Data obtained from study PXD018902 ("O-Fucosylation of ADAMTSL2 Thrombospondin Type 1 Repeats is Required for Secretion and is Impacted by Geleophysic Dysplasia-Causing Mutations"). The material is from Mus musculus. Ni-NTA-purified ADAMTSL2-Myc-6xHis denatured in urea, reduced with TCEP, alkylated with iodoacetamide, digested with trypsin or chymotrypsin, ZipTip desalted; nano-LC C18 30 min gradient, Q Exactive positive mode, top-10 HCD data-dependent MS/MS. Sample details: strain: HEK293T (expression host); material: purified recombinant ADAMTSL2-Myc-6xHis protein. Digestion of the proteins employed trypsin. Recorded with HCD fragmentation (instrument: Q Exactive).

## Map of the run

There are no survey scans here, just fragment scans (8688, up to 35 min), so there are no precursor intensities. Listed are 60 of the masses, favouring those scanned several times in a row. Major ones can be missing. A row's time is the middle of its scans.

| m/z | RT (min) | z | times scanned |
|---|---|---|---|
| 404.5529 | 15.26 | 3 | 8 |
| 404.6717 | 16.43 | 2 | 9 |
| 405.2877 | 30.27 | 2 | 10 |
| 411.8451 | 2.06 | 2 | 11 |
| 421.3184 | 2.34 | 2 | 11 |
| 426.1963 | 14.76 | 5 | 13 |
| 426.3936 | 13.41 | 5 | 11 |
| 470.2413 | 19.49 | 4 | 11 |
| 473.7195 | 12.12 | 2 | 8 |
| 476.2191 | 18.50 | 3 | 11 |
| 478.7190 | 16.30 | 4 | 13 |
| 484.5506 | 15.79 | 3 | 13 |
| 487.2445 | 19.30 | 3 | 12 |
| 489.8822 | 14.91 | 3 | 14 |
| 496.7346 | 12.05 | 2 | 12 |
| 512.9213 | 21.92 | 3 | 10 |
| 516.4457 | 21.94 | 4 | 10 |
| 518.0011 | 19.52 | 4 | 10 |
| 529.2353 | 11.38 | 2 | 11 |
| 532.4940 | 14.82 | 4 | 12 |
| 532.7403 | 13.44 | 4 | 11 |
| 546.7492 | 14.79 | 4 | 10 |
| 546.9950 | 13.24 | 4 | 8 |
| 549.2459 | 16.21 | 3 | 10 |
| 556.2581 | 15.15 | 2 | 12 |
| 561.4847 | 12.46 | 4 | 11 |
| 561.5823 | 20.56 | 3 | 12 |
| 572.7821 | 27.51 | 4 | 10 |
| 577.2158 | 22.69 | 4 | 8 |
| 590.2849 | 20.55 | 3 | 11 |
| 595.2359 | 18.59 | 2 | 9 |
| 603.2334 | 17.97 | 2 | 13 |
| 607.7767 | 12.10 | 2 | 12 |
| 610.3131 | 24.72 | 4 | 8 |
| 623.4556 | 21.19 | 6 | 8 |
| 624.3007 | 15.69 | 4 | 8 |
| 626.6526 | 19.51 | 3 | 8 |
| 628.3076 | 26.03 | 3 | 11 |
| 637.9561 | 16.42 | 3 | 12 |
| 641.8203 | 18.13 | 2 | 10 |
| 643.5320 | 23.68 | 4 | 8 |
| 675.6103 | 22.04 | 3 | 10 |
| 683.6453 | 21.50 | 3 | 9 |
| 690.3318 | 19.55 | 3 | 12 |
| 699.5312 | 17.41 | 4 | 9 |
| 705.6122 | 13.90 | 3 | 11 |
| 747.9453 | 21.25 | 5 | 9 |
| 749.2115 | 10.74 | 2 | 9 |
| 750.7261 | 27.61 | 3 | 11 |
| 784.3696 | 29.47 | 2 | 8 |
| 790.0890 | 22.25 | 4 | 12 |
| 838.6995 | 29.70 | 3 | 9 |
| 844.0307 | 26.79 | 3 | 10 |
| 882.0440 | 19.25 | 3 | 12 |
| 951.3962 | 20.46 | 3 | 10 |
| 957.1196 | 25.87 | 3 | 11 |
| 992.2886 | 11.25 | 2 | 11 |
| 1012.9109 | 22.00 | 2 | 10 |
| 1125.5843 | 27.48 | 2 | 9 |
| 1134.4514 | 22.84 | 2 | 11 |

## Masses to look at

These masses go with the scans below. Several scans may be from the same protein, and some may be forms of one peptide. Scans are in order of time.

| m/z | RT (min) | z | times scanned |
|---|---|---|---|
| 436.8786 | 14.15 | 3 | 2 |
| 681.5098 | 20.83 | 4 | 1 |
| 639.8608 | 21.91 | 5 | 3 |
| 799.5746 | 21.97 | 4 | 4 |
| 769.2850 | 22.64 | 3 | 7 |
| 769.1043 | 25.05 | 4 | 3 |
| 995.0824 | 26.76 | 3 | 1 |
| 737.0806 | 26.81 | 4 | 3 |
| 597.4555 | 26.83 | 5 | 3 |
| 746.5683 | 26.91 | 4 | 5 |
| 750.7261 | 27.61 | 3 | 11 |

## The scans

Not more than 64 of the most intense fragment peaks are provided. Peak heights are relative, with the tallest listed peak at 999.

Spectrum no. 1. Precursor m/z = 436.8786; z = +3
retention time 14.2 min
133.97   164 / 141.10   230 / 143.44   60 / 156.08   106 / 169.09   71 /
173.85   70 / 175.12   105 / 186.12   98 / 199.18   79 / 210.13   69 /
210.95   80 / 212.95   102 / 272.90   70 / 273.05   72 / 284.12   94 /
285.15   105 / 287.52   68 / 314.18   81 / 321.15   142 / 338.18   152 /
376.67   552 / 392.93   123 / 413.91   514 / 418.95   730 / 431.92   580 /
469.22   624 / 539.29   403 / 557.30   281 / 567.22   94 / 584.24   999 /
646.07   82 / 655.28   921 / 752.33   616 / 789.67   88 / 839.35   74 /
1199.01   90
Assigned peaks: PA-CO internal = 141.10; PA internal = 169.09; y1 = 175.12; b1 = 186.12; PAD internal = 284.12; QGV internal = 285.15; b2 = 314.18; y2-NH3 = 321.15; y2 = 338.18; y6++ = 376.67; y3 = 469.22; b5-H2O = 539.29; b5 = 557.30; y4-NH3 = 567.22; y4 = 584.24; y5 = 655.28; y6 = 752.33
Best hit: (+57.02)-KQGVSPADMYR
Confidence in the match: moderate, 80%
Not ruled out: K(+57.02)QGVSPADMYR, very low, 10%
Source protein: ADAMTS-like protein 2 (Adamtsl2, Q7TSK7)

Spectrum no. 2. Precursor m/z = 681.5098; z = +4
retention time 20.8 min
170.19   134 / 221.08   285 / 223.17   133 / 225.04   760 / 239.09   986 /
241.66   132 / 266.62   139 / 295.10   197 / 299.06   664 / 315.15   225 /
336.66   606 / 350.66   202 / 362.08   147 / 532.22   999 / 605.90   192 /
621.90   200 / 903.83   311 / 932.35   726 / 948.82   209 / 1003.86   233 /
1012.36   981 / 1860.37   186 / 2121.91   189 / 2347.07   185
Assigned peaks: b4++ = 266.62; b6++ = 350.66; b4 = 532.22; y14++ = 903.83; y15++ = 932.35; y16++ = 1012.36
Best hit: TC(+57.02)RNPAC(+57.02)GPQWEMSEWSEC(+57.02)TAK with a calcium ion in place of two protons (+37.947 Da); the site is not settled
Confidence in the match: low, 40%
Not ruled out: other, low, 60%
Source protein: ADAMTS-like protein 2 (Adamtsl2, Q7TSK7), if the peptide is right

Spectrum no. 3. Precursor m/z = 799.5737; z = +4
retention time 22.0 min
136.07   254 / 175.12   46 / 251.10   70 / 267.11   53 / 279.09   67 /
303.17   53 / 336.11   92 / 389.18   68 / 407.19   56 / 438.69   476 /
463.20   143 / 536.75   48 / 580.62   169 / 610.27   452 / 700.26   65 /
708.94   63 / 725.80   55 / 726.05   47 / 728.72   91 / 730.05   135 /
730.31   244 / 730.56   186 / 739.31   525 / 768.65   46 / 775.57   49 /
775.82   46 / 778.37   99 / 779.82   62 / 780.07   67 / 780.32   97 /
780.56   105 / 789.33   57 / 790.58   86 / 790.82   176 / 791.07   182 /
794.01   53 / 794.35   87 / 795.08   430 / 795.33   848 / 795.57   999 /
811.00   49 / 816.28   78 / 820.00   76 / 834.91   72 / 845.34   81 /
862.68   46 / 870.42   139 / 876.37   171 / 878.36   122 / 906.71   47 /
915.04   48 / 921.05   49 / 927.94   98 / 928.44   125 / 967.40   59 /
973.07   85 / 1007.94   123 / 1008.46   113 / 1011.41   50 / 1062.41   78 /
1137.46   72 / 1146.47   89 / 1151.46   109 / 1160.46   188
Assigned peaks: immonium Y = 136.07; y1 = 175.12; a2 = 251.10; HE internal = 267.11; b2 = 279.09; y3 = 303.17; b3 = 336.11; y7++ = 438.69; y4 = 463.20; y9++ = 536.75; y15+++ = 580.62; y5 = 610.27; y25++++ = 730.05; y25++++ iso1 = 730.31; y25++++ iso2 = 730.56; y6 = 739.31; y13++ = 778.37; y20+++ = 794.01; y20+++ iso1 = 794.35; prec-H2O++++ = 795.08; prec-NH3++++ = 795.33; prec-NH3++++ iso1 = 795.57; y14++ = 834.91; b22+++ = 862.68; y15++ = 870.42; y7 = 876.37; y23+++ = 921.05; y16++ = 927.94; y16++ iso1 = 928.44; y25+++ = 973.07; y17++ = 1007.94; y26+++ = 1011.41; b18++ = 1062.41; b20-H2O++ = 1151.46; b20++ = 1160.46
Best hit: YDGVEVDDSYC(+57.02)DALTRPEPVHEFC(+57.02)AGR, carrying a calcium ion in place of two protons (+37.947 Da) at an undetermined site
Confidence in the match: high, 90%
Source protein: ADAMTS-like protein 2 (Adamtsl2, Q7TSK7)

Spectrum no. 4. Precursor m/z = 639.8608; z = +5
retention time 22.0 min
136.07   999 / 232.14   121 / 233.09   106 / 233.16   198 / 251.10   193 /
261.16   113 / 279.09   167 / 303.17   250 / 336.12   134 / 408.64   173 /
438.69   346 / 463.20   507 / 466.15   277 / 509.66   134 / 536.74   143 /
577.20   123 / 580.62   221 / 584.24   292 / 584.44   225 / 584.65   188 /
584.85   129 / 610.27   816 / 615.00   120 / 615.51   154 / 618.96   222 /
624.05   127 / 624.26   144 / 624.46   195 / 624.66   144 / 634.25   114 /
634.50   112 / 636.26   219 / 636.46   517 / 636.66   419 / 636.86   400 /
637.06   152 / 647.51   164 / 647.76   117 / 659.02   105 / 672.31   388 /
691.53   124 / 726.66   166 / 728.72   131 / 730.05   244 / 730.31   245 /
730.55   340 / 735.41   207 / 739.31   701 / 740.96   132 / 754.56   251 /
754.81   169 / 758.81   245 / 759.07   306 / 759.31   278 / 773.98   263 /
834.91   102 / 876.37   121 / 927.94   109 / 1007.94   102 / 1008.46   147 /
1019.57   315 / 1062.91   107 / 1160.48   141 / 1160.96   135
The same neutral mass as scan 3, in a different charge state and at about the same time. Shared peaks include scan 3's y6, y7, y7++, y9++, y14++, y15+++, y16++ and y17++.
Assigned peaks: immonium Y = 136.07; y2 = 232.14; a2 = 251.10; b2 = 279.09; y3 = 303.17; b3 = 336.12; y7++ = 438.69; y4 = 463.20; y9++ = 536.74; y15+++ = 580.62; y25^5 = 584.24; y25^5 iso1 = 584.44; y5 = 610.27; y16+++ = 618.96; prec-H2O^5 = 636.26; prec-NH3^5 = 636.46; prec-NH3^5 iso1 = 636.66; prec-NH3^5 iso2 = 636.86; prec-NH3^5 iso3 = 637.06; y17+++ = 672.31; y18+++ = 726.66; y6 = 739.31; y14++ = 834.91; y7 = 876.37; y16++ = 927.94; y17++ = 1007.94
Best hit: YDGVEVDDSYC(+57.02)DALTRPEPVHEFC(+57.02)AGR plus a calcium ion in place of two protons (+37.947 Da), site not determined
Confidence in the match: high, 90%
Source protein: ADAMTS-like protein 2 (Adamtsl2, Q7TSK7)

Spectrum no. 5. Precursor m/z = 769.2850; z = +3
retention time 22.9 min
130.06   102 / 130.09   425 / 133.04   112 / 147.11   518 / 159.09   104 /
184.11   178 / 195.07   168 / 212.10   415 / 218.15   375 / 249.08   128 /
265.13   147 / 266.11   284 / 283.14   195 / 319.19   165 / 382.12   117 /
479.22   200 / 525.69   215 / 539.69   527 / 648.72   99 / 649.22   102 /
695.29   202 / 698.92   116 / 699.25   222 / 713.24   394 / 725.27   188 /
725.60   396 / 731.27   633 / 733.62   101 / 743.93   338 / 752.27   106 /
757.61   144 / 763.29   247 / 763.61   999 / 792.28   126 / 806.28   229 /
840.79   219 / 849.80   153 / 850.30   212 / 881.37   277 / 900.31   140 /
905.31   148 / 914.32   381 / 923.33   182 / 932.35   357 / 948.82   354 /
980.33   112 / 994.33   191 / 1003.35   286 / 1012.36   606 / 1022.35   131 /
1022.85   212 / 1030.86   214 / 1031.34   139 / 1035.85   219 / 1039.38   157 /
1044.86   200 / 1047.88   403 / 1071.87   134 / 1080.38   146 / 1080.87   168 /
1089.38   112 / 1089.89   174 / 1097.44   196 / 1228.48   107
Assigned peaks: y1-NH3 = 130.09; immonium C(cam) = 133.04; y1 = 147.11; immonium W = 159.09; a2 = 184.11; b2-NH3 = 195.07; b2 = 212.10; y2 = 218.15; b3-H2O = 265.13; b3-NH3 = 266.11; b3 = 283.14; y3 = 319.19; y4 = 479.22; y6 = 695.29; y17+++ = 698.92; y18+++ = 731.27; prec-H2O+++ = 763.29; prec-NH3+++ = 763.61; y7 = 881.37; y15-H2O++ = 923.33; y15++ = 932.35; y16-H2O++ = 1003.35; y16++ = 1012.36; y17++ = 1047.88; y9 = 1097.44; y10 = 1228.48
Best hit: NPAC(+57.02)GPQWEMSEWSEC(+57.02)TAK + a calcium ion in place of two protons (+37.947 Da) (site open)
Confidence in the match: high, 90%
Source protein: ADAMTS-like protein 2 (Adamtsl2, Q7TSK7)

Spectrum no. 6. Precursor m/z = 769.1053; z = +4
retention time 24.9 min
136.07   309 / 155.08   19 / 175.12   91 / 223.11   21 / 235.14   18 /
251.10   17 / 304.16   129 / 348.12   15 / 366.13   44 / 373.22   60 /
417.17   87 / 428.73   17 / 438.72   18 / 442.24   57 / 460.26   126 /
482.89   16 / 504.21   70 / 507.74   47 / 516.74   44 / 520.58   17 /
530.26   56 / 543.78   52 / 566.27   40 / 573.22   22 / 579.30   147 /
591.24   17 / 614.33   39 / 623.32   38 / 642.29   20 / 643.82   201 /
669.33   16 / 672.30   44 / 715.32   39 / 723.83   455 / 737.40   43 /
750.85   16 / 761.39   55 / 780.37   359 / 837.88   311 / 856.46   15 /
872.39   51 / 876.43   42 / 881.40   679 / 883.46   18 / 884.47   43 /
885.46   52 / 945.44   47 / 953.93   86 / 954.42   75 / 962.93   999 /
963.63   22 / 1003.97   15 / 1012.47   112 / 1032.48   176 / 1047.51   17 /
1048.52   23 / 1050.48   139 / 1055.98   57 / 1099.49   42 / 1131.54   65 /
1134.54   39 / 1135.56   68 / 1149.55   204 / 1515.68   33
Assigned peaks: immonium Y = 136.07; PG internal = 155.08; y1 = 175.12; YS-CO internal = 223.11; YS internal = 251.10; y2 = 304.16; YSD-H2O internal = 348.12; YSD internal = 366.13; b3 = 373.22; PGFD internal = 417.17; y7++ = 428.73; b8++ = 438.72; b4-H2O = 442.24; b4 = 460.26; y12+++ = 482.89; PGFDS internal = 504.21; b10-H2O++ = 516.74; y13+++ = 520.58; y4 = 530.26; y9++ = 543.78; b11-H2O++ = 566.27; y10++ = 579.30; PGFDSS internal = 591.24; b6 = 614.33; y16+++ = 642.29; y11++ = 643.82; y5-NH3 = 669.33; y12++ = 723.83; b7 = 761.39; y13++ = 780.37; y14++ = 837.88; y7 = 856.46; y15-H2O++ = 872.39; y15++ = 881.40; b9-H2O = 945.44; y16-H2O++ = 953.93; y16-NH3++ = 954.42; y16++ = 962.93; y17++ = 1012.47; b10-H2O = 1032.48; b10 = 1050.48; y18++ = 1055.98; y19++ = 1099.49; b11-H2O = 1131.54; b11 = 1149.55
Best hit: KMLSPGFDSSVYSDLC(+57.02)EATEAVRPEER
Confidence in the match: very high, 99%
Source protein: ADAMTS-like protein 2 (Adamtsl2, Q7TSK7)

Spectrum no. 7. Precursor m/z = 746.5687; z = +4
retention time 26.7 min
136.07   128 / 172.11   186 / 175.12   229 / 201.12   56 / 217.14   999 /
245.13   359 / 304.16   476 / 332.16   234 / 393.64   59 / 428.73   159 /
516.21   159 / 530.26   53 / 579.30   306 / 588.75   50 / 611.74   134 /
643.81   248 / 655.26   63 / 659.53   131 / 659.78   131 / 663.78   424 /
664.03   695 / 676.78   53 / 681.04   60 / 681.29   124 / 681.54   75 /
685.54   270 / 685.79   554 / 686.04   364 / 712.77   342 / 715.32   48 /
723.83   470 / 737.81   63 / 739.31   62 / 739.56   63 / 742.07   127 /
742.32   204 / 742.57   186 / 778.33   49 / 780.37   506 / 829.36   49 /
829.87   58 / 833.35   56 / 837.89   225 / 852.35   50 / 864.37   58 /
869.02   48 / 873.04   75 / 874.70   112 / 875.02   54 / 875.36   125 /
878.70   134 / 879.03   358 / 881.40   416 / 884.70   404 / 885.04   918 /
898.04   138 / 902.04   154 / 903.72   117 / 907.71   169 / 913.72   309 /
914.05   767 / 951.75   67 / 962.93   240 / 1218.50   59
Compared with scan 6, this peptide measures about 90.15 Da lighter. Recurring here: that scan's y7++, y10++, y11++, y12++, y13++, y14++, y15++ and y16++.
Assigned peaks: immonium Y = 136.07; y1 = 175.12; LS internal = 201.12; a2 = 217.14; b2 = 245.13; y2 = 304.16; b3 = 332.16; y7++ = 428.73; y4 = 530.26; y10++ = 579.30; y11++ = 643.81; y23++++ = 663.78; y23++++ iso1 = 664.03; y24++++ = 685.54; y24++++ iso1 = 685.79; y24++++ iso2 = 686.04; y12-NH3++ = 715.32; y12++ = 723.83; prec-H2O++++ = 742.07; prec-NH3++++ = 742.32; prec-NH3++++ iso1 = 742.57; y13++ = 780.37; y14-NH3++ = 829.36; y21+++ = 833.35; y14++ = 837.89; y22+++ = 852.35; y15++ = 881.40; y23+++ = 884.70; y23+++ iso1 = 885.04; y24+++ = 913.72; y24+++ iso1 = 914.05; y16++ = 962.93; b22-H2O++ = 1218.50
Best hit: MLSPGFDSSVYSDLC(+57.02)EATEAVRPEER plus a potassium ion in place of a proton (+37.956 Da), site not determined
Confidence in the match: high, 90%
Source protein: ADAMTS-like protein 2 (Adamtsl2, Q7TSK7)

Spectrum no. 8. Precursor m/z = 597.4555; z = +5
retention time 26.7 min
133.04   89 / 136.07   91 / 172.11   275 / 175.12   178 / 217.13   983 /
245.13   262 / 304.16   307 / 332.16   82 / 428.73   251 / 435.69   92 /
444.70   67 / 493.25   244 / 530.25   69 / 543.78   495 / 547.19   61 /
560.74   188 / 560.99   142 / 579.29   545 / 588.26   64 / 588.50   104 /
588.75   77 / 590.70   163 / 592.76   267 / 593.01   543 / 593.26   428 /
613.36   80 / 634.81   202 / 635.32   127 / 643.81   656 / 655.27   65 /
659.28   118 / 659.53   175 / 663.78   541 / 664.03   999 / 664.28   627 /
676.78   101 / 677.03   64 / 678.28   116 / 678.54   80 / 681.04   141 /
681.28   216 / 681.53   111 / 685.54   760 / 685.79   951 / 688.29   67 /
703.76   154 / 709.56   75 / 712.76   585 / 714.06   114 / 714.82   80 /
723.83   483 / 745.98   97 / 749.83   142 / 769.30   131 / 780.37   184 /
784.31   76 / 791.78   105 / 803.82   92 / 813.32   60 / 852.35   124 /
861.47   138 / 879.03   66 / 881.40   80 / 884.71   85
Same neutral mass as scan 7, in a different charge state and at about the same time. A modification may sit on another residue here, which would move the fragments between the two sites. The peaks in common include that scan's y7++, y10++, y11++, y12++, y13++, y15++, y22+++ and y23+++.
Assigned peaks: immonium C(cam) = 133.04; immonium Y = 136.07; y1 = 175.12; a2 = 217.13; b2 = 245.13; y2 = 304.16; b3 = 332.16; y7++ = 428.73; y8++ = 493.25; y4 = 530.25; y9++ = 543.78; y10++ = 579.29; y11-H2O++ = 634.81; y11++ = 643.81; y12-H2O++ = 714.82; y12++ = 723.83; y13++ = 780.37; y22+++ = 852.35; y15++ = 881.40; y23+++ = 884.71
Best hit: MLSPGFDSSVYSDLC(+57.02)EATEAVRPEER with a calcium ion in place of two protons (+37.947 Da) (unlocalised)
Confidence in the match: high, 90%
Source protein: ADAMTS-like protein 2 (Adamtsl2, Q7TSK7)

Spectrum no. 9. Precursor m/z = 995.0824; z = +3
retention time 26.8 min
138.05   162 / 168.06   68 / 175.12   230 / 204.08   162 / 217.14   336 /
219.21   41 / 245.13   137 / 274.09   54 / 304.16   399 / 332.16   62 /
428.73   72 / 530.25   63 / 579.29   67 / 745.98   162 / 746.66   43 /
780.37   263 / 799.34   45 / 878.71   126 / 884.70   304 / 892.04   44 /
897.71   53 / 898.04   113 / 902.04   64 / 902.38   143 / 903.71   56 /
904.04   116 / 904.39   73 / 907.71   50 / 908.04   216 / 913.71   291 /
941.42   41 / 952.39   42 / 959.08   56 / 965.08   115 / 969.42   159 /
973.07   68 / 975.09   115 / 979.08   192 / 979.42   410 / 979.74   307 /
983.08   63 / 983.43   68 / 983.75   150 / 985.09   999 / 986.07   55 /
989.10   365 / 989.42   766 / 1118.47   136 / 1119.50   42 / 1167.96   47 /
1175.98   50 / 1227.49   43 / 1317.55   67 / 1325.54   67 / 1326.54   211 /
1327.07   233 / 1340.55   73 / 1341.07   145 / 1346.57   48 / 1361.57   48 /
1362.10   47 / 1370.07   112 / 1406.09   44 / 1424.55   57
Assigned peaks: y1 = 175.12; a2 = 217.14; b2 = 245.13; y2 = 304.16; b3 = 332.16; y7++ = 428.73; y4 = 530.25; y10++ = 579.29; y13++ = 780.37; y24+++ = 913.71; prec-NH3+++ = 989.42; y19++ = 1118.47; y20++ = 1175.98; y23-H2O++ = 1317.55; b24++ = 1340.55; y24++ = 1370.07
Best hit: MLSPGFDSSVYSDLC(+57.02)EATEAVRPEER plus a calcium ion in place of two protons (+37.947 Da), site not determined
Confidence in the match: low, 40%
Not ruled out: other, low, 60%
Source protein: ADAMTS-like protein 2 (Adamtsl2, Q7TSK7), if the peptide is right

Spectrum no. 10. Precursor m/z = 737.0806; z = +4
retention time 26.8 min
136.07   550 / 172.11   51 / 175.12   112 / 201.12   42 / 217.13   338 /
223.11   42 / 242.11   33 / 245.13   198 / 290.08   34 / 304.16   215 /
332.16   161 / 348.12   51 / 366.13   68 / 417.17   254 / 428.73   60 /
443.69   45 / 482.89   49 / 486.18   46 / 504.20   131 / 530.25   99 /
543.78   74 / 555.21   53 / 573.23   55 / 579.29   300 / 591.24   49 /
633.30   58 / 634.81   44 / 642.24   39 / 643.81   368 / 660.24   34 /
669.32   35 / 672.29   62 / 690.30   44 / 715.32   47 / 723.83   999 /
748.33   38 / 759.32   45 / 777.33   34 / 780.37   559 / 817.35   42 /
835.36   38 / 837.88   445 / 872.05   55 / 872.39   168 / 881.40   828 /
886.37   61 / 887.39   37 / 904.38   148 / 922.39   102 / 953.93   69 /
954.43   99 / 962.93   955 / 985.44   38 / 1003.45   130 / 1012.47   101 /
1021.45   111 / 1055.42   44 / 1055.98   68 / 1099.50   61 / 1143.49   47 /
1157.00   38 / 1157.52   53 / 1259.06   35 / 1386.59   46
Compared with scan 8, the neutral mass is about 37.95 Da lighter. The peaks in common include that scan's y4, y7++, y9++, y10++, y11++, y12++, y13++ and y15++. Moved by the same mass, divided by the ion's charge: that scan's y23+++ to 872.05.
Assigned peaks: immonium Y = 136.07; y1 = 175.12; LS internal = 201.12; a2 = 217.13; SPG internal = 242.11; b2 = 245.13; C(+57.02)E internal = 290.08; y2 = 304.16; b3 = 332.16; YSD-H2O internal = 348.12; YSD internal = 366.13; PGFD internal = 417.17; y7++ = 428.73; y12+++ = 482.89; PGFDS internal = 504.20; y4 = 530.25; y9++ = 543.78; y10++ = 579.29; PGFDSS internal = 591.24; b6 = 633.30; y11-H2O++ = 634.81; y11++ = 643.81; y5-NH3 = 669.32; y12-NH3++ = 715.32; y12++ = 723.83; b7 = 748.33; y13++ = 780.37; b8-H2O = 817.35; b8 = 835.36; y14++ = 837.88; y23+++ = 872.05; y15-H2O++ = 872.39; y15++ = 881.40; b9-H2O = 904.38; b9 = 922.39; y16-H2O++ = 953.93; y16-H2O++ iso1 = 954.43; y16++ = 962.93; b10-H2O = 1003.45; y17++ = 1012.47; b10 = 1021.45; y18++ = 1055.98; y19++ = 1099.50; y20++ = 1157.00; y22++ = 1259.06; b13 = 1386.59
Best hit: MLSPGFDSSVYSDLC(+57.02)EATEAVRPEER
Confidence in the match: very high, 99%
Source protein: ADAMTS-like protein 2 (Adamtsl2, Q7TSK7)

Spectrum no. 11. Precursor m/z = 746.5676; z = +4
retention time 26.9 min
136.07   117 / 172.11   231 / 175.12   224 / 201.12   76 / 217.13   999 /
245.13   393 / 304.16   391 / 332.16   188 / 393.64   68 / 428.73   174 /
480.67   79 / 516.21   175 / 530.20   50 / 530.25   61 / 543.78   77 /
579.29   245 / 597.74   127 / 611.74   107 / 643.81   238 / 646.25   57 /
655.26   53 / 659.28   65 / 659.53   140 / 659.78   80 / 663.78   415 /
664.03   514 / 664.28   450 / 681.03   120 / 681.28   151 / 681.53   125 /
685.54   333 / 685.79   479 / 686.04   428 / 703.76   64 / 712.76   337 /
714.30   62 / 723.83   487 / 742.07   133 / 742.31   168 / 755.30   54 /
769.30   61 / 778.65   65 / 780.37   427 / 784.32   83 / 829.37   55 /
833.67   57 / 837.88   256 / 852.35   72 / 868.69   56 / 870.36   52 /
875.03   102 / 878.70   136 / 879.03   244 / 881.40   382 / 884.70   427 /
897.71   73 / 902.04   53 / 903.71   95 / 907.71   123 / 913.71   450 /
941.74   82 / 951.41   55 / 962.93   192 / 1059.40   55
Same neutral mass as scan 8, in a different charge state and at about the same time. Recurring here: scan 8's y9++, y10++, y11++, y12++, y13++, y15++, y22+++ and y23+++.
Assigned peaks: immonium Y = 136.07; y1 = 175.12; LS internal = 201.12; a2 = 217.13; b2 = 245.13; y2 = 304.16; b3 = 332.16; y7++ = 428.73; y4 = 530.25; y9++ = 543.78; y10++ = 579.29; y11++ = 643.81; y23++++ = 663.78; y23++++ iso1 = 664.03; y23++++ iso2 = 664.28; y24++++ = 685.54; y24++++ iso1 = 685.79; y24++++ iso2 = 686.04; y12++ = 723.83; prec-H2O++++ = 742.07; prec-NH3++++ = 742.31; y13++ = 780.37; y20+++ = 784.32; y14-NH3++ = 829.37; y14++ = 837.88; y22+++ = 852.35; y15++ = 881.40; y23+++ = 884.70; y24+++ = 913.71; y25+++ = 951.41; y16++ = 962.93; b10 = 1059.40
Best hit: MLSPGFDSSVYSDLC(+57.02)EATEAVRPEER with a calcium ion in place of two protons (+37.947 Da) (unlocalised)
Confidence in the match: high, 90%
Source protein: ADAMTS-like protein 2 (Adamtsl2, Q7TSK7)

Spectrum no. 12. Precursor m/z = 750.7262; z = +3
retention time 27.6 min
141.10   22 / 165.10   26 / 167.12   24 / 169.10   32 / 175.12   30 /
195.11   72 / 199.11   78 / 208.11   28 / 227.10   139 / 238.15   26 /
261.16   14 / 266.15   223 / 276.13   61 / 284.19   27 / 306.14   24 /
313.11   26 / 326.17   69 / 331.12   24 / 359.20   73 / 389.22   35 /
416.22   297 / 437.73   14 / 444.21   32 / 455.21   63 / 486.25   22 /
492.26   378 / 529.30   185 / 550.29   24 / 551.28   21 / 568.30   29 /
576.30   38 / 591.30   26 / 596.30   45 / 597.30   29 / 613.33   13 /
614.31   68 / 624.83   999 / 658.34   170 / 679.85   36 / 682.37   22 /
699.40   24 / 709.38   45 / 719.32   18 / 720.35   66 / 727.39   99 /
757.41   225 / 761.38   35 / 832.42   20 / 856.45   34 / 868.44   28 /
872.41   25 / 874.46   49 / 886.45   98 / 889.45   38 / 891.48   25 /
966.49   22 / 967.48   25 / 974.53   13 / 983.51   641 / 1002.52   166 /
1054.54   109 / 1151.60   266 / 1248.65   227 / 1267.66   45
Assigned peaks: PA-CO internal = 141.10; PP-CO internal = 167.12; PA internal = 169.10; y1 = 175.12; PP internal = 195.11; PE-CO internal = 199.11; PE internal = 227.10; LF internal = 261.16; PPA internal = 266.15; FQ internal = 276.13; b3 = 284.19; N(+0.98)SQ-H2O internal = 313.11; PEV internal = 326.17; N(+0.98)SQ internal = 331.12; y3 = 359.20; QLF internal = 389.22; y4 = 416.22; LN(+0.98)SQ internal = 444.21; PEVE internal = 455.21; b5 = 486.25; y9++ = 492.26; y5 = 529.30; y11++ = 576.30; b6-H2O = 596.30; b6 = 614.31; y12++ = 624.83; y6 = 658.34; y13-H2O++ = 679.85; a7 = 699.40; b7-H2O = 709.38; b7 = 727.39; y7 = 757.41; b8-H2O = 856.45; y8-H2O = 868.44; b8 = 874.46; y8 = 886.45; a9 = 974.53; y9 = 983.51; b9 = 1002.52; y10 = 1054.54; y11 = 1151.60; y12 = 1248.65; b12 = 1267.66
Best hit: LGLN(+0.98)SQLFQPPAPEVELGPSR
Confidence in the match: high, 90%
Source protein: ADAMTS-like protein 2 (Adamtsl2, Q7TSK7)

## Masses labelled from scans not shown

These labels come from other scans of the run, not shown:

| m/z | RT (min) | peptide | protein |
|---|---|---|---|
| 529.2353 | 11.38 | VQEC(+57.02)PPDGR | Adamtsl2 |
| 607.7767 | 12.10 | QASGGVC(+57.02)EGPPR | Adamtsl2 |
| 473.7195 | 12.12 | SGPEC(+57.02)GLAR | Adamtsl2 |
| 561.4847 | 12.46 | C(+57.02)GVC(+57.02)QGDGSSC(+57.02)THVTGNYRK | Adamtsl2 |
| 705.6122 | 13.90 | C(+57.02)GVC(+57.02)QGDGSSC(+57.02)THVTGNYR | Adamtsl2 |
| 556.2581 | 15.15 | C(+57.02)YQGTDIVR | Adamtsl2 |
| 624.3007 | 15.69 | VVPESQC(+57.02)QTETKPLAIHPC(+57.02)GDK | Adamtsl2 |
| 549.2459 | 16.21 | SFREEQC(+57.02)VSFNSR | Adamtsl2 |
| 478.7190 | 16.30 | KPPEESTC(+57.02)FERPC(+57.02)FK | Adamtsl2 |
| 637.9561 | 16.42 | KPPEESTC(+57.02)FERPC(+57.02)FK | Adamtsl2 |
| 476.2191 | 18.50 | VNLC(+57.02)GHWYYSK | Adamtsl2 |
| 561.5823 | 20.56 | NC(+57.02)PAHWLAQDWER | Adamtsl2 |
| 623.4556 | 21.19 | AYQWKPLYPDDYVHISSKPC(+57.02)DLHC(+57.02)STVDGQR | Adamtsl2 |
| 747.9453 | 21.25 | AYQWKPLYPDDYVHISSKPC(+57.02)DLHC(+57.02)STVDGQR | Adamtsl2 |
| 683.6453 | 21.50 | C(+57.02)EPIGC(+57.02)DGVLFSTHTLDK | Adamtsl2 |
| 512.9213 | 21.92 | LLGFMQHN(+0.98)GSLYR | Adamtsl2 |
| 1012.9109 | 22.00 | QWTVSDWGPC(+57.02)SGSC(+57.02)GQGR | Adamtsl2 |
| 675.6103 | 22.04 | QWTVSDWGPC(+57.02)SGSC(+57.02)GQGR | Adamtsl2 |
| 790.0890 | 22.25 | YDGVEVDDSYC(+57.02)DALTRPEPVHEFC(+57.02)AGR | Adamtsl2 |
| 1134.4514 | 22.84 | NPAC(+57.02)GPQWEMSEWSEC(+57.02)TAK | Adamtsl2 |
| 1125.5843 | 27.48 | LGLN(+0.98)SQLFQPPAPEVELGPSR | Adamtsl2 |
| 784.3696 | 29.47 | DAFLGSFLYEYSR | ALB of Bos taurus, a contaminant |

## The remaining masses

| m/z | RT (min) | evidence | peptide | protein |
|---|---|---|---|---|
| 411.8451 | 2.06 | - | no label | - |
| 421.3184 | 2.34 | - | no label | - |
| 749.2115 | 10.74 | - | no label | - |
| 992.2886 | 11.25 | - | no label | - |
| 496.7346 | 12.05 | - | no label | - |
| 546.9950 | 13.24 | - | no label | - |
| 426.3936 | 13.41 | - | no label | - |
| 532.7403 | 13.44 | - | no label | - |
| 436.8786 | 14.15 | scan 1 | (+57.02)-KQGVSPADMYR (site uncertain) | Adamtsl2 |
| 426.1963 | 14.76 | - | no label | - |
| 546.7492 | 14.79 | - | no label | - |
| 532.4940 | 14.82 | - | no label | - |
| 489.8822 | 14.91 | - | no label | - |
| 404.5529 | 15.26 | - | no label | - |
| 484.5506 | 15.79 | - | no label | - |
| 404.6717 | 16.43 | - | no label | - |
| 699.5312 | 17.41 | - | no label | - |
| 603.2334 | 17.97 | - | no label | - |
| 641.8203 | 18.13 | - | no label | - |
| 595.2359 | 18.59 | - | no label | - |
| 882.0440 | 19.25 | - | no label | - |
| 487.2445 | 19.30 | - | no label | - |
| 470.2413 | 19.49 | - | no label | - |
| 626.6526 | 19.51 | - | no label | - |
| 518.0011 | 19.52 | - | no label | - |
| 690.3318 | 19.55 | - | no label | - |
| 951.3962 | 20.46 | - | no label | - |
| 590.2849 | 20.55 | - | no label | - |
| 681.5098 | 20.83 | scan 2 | TC(+57.02)RNPAC(+57.02)GPQWEMSEWSEC(+57.02)TAK with a calcium ion in place of two protons (+37.947 Da) (unlocalised) (only a guess) | Adamtsl2, if the peptide is right |
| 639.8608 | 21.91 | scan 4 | YDGVEVDDSYC(+57.02)DALTRPEPVHEFC(+57.02)AGR, carrying a calcium ion in place of two protons (+37.947 Da) at an undetermined site | Adamtsl2 |
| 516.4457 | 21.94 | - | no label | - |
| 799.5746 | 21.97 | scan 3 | YDGVEVDDSYC(+57.02)DALTRPEPVHEFC(+57.02)AGR + a calcium ion in place of two protons (+37.947 Da) (site open) | Adamtsl2 |
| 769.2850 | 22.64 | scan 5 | NPAC(+57.02)GPQWEMSEWSEC(+57.02)TAK and a calcium ion in place of two protons (+37.947 Da), position not fixed by the fragments | Adamtsl2 |
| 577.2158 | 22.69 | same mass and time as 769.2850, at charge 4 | NPAC(+57.02)GPQWEMSEWSEC(+57.02)TAK plus a calcium ion in place of two protons (+37.947 Da), site not determined | Adamtsl2 |
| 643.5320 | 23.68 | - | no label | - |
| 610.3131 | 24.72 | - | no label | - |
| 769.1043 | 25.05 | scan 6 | KMLSPGFDSSVYSDLC(+57.02)EATEAVRPEER | Adamtsl2 |
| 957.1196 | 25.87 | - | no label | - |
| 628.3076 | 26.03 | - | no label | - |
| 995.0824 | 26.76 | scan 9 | MLSPGFDSSVYSDLC(+57.02)EATEAVRPEER + a calcium ion in place of two protons (+37.947 Da) (site open) (only a guess) | Adamtsl2, if the peptide is right |
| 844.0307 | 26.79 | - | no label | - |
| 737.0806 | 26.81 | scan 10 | MLSPGFDSSVYSDLC(+57.02)EATEAVRPEER | Adamtsl2 |
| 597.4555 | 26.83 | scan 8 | MLSPGFDSSVYSDLC(+57.02)EATEAVRPEER, carrying a calcium ion in place of two protons (+37.947 Da) at an undetermined site | Adamtsl2 |
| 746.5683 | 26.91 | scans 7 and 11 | MLSPGFDSSVYSDLC(+57.02)EATEAVRPEER + a calcium ion in place of two protons (+37.947 Da) (site open) | Adamtsl2 |
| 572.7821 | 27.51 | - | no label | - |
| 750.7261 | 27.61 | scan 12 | LGLN(+0.98)SQLFQPPAPEVELGPSR | Adamtsl2 |
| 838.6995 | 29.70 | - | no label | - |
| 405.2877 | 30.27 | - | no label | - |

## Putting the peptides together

- Scans 1, 3, 4, 5, 6, 7, 8, 10, 11 and 12: 6 peptides of ADAMTS-like protein 2 (Adamtsl2, Q7TSK7). These scans cover residues 386-406, 563-573, 600-626, 657-683 and 688-706 of its 957 residues. Scans 2 and 9 may belong here too.